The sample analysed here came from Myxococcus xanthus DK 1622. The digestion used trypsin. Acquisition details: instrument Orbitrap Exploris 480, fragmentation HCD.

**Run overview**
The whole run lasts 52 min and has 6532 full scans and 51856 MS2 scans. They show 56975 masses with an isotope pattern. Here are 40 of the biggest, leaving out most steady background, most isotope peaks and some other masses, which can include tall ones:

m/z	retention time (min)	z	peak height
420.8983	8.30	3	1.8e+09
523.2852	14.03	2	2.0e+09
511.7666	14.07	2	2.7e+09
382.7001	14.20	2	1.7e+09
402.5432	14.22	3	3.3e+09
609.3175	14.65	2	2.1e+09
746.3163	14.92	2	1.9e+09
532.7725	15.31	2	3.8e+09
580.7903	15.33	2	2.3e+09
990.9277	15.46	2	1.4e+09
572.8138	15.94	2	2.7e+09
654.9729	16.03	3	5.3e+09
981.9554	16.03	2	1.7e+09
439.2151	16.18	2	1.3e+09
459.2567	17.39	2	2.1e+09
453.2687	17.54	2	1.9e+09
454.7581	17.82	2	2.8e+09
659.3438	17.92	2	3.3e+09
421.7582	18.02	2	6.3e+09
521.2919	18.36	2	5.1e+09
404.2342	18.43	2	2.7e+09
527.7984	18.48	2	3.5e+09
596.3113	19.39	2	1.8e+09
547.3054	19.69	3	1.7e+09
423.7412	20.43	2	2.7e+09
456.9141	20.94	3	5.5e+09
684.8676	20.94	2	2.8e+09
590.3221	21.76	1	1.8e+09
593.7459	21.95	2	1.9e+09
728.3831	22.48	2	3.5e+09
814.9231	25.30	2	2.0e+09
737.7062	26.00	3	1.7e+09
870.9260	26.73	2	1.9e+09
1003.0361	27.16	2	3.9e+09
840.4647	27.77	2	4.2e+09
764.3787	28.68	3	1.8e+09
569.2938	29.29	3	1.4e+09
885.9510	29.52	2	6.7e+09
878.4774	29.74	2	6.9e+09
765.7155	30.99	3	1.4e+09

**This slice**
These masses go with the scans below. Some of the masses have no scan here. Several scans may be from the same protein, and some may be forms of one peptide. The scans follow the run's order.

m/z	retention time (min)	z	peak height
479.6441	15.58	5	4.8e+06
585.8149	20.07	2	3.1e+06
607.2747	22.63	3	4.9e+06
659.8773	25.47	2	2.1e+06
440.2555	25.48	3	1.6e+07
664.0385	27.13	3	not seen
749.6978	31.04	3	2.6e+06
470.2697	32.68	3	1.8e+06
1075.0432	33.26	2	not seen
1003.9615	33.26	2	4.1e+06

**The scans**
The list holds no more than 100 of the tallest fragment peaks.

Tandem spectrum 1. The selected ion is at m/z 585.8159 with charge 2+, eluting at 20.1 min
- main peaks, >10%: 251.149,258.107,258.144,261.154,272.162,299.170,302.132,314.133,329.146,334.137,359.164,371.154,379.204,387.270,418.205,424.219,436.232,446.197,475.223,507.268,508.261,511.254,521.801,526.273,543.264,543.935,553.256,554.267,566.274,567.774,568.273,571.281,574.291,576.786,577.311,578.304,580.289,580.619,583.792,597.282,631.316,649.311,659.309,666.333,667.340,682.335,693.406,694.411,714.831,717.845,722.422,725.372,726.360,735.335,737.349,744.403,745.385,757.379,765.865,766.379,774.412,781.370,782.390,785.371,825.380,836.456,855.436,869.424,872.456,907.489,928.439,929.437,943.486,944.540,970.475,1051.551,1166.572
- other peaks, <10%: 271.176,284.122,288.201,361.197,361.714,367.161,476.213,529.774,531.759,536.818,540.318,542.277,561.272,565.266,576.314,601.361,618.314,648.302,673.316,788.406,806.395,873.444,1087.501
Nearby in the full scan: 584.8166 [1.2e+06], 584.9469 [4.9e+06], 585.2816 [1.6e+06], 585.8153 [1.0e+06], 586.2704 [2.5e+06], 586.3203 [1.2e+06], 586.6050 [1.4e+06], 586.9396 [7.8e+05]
Labelled peaks: 418.21 (y4), 475.22 (y5 +G), 574.29 (y6 +V), 631.32 (y7 +G), 744.40 (y8 +L), 872.46 (y9 +Q), 943.49 (y10 +A), 299.17 (b4), 540.32 (b6 +QL), 855.44 (y9-NH3), 271.18 (a4), 577.31 (precursor-NH3²⁺)
Peptide call: GGLAQLGVGAGDR (fairly high, 90%)
Looks chimeric with: AGEAMMDGSANPHDILK, charge 3, m/z 586.27; its peaks: 258.11 (b3), 329.15 (b4), 722.42 (y6), 836.46 (y7), 1051.55 (y10), 1166.57 (y11)

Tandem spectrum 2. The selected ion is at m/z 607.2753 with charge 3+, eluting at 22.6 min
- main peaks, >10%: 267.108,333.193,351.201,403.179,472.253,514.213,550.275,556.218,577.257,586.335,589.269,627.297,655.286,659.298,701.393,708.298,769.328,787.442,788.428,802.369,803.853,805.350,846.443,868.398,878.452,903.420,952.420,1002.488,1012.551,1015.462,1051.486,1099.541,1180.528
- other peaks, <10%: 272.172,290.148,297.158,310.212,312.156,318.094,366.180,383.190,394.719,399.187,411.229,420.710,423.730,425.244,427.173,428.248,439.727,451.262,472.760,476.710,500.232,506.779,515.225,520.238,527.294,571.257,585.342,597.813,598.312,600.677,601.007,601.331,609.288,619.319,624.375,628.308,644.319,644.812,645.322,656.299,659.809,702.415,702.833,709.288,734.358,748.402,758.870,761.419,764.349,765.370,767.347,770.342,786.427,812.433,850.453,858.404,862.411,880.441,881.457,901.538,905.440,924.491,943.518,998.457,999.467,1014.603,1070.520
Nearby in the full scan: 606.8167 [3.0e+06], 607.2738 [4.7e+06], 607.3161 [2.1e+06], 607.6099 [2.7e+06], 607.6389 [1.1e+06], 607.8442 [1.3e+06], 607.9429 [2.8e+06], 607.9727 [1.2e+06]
Labelled peaks: 290.15 (y2 +DR), 520.24 (y4 +TE), 577.26 (y5 +G), 708.30 (y6 +M), 805.35 (y7 +P), 403.18 (y7²⁺), 952.42 (y8 +F), 476.71 (y8²⁺), 1051.49 (y9 +V), 1180.53 (y10 +E), 659.30 (y11²⁺ +H), 803.85 (y14²⁺ +SAM), 769.33 (b7), 868.40 (b8 +V), 1015.46 (b9 +F), 366.18 (internal-HEV), 427.17 (internal-SAMH)
Peptide call: NVSAMHEVFPMGTEDR (high, 99%)
Looks chimeric with: LPVDSDPGVWK, charge 2, m/z 606.82; its peaks: 310.21 (b3), 333.19 (y2), 586.34 (y5), 627.30 (b6), 880.44 (b9), 903.42 (y8), 1002.49 (y9), 1099.54 (y10)

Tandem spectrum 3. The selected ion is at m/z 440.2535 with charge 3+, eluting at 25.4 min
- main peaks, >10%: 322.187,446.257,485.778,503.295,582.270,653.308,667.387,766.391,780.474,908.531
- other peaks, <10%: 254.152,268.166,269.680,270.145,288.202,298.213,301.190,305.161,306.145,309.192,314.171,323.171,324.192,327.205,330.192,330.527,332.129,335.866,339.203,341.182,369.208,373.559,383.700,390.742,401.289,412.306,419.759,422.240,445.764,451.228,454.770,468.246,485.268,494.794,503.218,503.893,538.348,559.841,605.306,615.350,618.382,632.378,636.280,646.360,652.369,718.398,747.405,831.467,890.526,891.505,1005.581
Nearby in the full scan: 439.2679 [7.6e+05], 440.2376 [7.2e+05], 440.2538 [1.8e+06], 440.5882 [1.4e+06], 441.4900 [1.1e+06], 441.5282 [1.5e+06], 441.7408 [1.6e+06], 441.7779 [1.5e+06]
Labelled peaks: 288.20 (y2 +IR), 401.29 (y3 +I), 538.35 (y4 +H), 269.68 (y4²⁺), 667.39 (y5 +E), 780.47 (y6 +L), 390.74 (y6²⁺), 908.53 (y7 +Q), 454.77 (y7²⁺), 1005.58 (y8 +P), 503.30 (y8²⁺), 335.87 (y8³⁺), 559.84 (y9²⁺ +L), 373.56 (y9³⁺), 314.17 (b3 +AEL), 652.37 (b6 +PQL), 890.53 (y7-H2O), 891.51 (y7-NH3), 445.76 (y7-H2O²⁺), 446.26 (y7-NH3²⁺), 615.35 (y10-H2O²⁺), 451.23 (b8-NH3²⁺), 339.20 (internal-LPQ), 468.25 (internal-ELPQ), 605.31 (internal-PQLEH)
Peptide call: AELPQLEHIIR (high, 99%)

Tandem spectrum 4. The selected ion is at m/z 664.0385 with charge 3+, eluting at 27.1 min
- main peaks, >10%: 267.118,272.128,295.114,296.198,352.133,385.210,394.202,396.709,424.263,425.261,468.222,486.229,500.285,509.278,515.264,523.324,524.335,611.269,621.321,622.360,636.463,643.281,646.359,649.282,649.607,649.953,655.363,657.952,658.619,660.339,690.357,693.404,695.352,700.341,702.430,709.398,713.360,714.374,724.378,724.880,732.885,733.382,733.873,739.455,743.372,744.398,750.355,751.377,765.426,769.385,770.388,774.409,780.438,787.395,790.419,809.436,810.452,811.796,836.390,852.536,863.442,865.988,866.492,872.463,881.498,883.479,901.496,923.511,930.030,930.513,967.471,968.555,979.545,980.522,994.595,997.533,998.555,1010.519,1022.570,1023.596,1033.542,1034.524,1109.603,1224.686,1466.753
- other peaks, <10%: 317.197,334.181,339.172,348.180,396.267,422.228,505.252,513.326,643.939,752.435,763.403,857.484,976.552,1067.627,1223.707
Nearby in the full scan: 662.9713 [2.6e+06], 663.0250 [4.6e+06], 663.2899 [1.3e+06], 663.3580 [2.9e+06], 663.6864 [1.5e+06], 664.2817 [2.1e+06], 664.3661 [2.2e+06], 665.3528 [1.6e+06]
Labelled peaks: 881.50 (y9), 968.56 (y10 +S), 1067.63 (y11 +V), 515.26 (b5), 713.36 (b7 +PT), 923.51 (b9 +PL), 1022.57 (b10 +V), 1109.60 (b11 +S), 809.44 (b16²⁺), 865.99 (b17²⁺ +L), 901.50 (b18²⁺ +A), 780.44 (y16-NH3²⁺), 695.35 (b7-H2O), 348.18 (b7-H2O²⁺), 396.71 (b8-H2O²⁺), 857.48 (b17-NH3²⁺), 866.49 (b17²⁺ iso1)
Peptide call: RGAETPTPLVSPKPADLAGL (fairly high, 90%)

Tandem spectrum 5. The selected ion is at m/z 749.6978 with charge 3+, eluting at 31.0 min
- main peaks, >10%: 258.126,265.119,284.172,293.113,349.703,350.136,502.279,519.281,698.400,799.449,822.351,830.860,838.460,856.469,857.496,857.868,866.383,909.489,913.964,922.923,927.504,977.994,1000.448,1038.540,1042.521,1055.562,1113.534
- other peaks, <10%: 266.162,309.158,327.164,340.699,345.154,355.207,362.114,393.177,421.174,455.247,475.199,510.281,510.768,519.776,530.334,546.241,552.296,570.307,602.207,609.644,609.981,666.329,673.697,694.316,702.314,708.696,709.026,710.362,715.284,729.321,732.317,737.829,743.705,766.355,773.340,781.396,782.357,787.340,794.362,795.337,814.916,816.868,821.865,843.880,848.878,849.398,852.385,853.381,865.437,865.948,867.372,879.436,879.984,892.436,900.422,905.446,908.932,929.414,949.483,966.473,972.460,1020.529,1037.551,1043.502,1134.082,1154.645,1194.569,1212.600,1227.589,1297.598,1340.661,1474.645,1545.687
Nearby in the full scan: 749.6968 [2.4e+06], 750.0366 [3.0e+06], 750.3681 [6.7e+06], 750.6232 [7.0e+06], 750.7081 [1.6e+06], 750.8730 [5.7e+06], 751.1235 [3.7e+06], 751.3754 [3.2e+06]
Labelled peaks: none made
Peptide call: none found
Seems to contain ions of: WASC[+57.0215]NIFSTQDHAAAALVQAGTPVFAHK, charge 4, m/z 750.37; its peaks: 258.13 (b2), 284.17 (y2), 345.15 (b3), 355.21 (y3), 502.28 (y4), 698.40 (y6), 732.32 (b6), 799.45 (y7), 856.47 (y8), 927.50 (y9), 1055.56 (y10)

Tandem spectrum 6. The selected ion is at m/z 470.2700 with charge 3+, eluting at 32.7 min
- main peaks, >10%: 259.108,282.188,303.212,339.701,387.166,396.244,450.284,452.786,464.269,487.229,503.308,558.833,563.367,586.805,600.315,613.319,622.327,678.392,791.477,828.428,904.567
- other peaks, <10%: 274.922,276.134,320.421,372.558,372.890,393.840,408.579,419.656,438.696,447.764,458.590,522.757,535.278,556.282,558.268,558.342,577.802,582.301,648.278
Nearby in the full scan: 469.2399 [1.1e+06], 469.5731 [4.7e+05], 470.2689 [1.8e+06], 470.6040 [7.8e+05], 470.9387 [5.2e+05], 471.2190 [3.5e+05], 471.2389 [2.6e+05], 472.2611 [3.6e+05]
Labelled peaks: 303.21 (y2 +KR), 450.28 (y3 +F), 563.37 (y4 +I), 282.19 (y4²⁺), 678.39 (y5 +D), 339.70 (y5²⁺), 791.48 (y6 +I), 396.24 (y6²⁺), 904.57 (y7 +L), 452.79 (y7²⁺), 503.31 (y8²⁺ +T), 276.13 (b2 +QF), 558.34 (y9-H2O²⁺), 558.83 (y9-NH3²⁺), 259.11 (b2-NH3), 387.17 (b3-NH3), 487.23 (b4-H2O), 600.32 (b5-H2O), 828.43 (b7-H2O), 464.27 (precursor-H2O³⁺)
Peptide call: QFQTLIDIFKR (high, 99%)

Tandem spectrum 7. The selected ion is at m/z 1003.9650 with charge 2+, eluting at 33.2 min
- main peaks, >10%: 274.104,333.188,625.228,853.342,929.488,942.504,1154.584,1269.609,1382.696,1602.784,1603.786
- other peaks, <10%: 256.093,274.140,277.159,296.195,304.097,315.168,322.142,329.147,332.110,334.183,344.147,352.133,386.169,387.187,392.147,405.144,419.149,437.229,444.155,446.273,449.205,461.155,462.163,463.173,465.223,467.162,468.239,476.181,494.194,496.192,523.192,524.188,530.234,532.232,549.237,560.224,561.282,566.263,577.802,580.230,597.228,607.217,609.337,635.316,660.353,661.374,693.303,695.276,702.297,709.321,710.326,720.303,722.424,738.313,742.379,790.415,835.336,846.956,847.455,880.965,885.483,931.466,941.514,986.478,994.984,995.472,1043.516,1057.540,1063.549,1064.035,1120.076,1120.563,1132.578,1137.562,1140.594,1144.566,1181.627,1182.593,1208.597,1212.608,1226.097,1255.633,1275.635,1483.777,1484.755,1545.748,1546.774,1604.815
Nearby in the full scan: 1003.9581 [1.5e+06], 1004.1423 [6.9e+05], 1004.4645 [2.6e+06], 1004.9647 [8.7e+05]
Labelled peaks: 333.19 (y3 +TGR), 446.27 (y4 +I), 609.34 (y5 +Y), 722.42 (y6 +L), 885.48 (y7 +Y), 942.50 (y8 +G), 1057.54 (y9 +D), 1154.58 (y10 +P), 577.80 (y10²⁺), 1269.61 (y11 +D), 635.32 (y11²⁺), 1382.70 (y12 +L), 1545.75 (y13 +Y), 1602.78 (y14 +G), 274.10 (b3 +TGD), 405.14 (b4 +M), 462.16 (b5 +G), 625.23 (b6 +Y), 738.31 (b7 +L), 853.34 (b8 +D), 1137.56 (y10-NH3), 256.09 (b3-H2O), 444.16 (b5-H2O), 607.22 (b6-H2O), 720.30 (b7-H2O), 835.34 (b8-H2O), 304.10 (internal-GDM), 352.13 (internal-MGY), 449.21 (internal-GYLD), 467.16 (internal-DMGY), 709.32 (internal-PDGYLY), 1603.79 (y14 iso1)
Peptide call: TGDMGYLDPDGYLYITGR (high, 99%)

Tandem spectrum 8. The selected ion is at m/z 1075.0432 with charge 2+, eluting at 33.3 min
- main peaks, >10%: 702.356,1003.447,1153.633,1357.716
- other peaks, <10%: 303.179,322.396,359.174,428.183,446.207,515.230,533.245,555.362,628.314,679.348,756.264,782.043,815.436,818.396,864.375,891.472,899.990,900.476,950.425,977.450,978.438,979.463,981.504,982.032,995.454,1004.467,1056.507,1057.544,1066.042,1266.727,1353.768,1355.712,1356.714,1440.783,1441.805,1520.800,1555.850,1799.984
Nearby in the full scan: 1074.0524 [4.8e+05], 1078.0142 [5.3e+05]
Labelled peaks: none made
Peptide call: not identified

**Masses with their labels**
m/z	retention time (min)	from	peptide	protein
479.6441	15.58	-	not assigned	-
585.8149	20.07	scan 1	GGLAQLGVGAGDR	Long-chain-fatty-acid--CoA ligase (Q1D9B8)
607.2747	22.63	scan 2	NVSAMHEVFPMGTEDR	Long-chain-fatty-acid--CoA ligase (Q1D9B8)
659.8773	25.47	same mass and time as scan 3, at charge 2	AELPQLEHIIR	Long-chain-fatty-acid--CoA ligase (Q1D9B8)
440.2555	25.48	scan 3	AELPQLEHIIR	Long-chain-fatty-acid--CoA ligase (Q1D9B8)
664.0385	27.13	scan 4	RGAETPTPLVSPKPADLAGL	Long-chain-fatty-acid--CoA ligase (Q1D9B8)
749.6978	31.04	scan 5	not assigned	-
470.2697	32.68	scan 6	QFQTLIDIFKR	Long-chain-fatty-acid--CoA ligase (Q1D9B8)
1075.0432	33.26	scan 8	not assigned	-
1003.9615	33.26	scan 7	TGDMGYLDPDGYLYITGR	Long-chain-fatty-acid--CoA ligase (Q1D9B8)

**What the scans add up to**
- Scans 1, 2, 3, 4, 6 and 7: 6 peptides of Long-chain-fatty-acid--CoA ligase (MXAN_2536, Q1D9B8). These scans cover residues 5-15, 51-63, 128-138, 155-174, 197-212 and 440-457 of its 604 residues.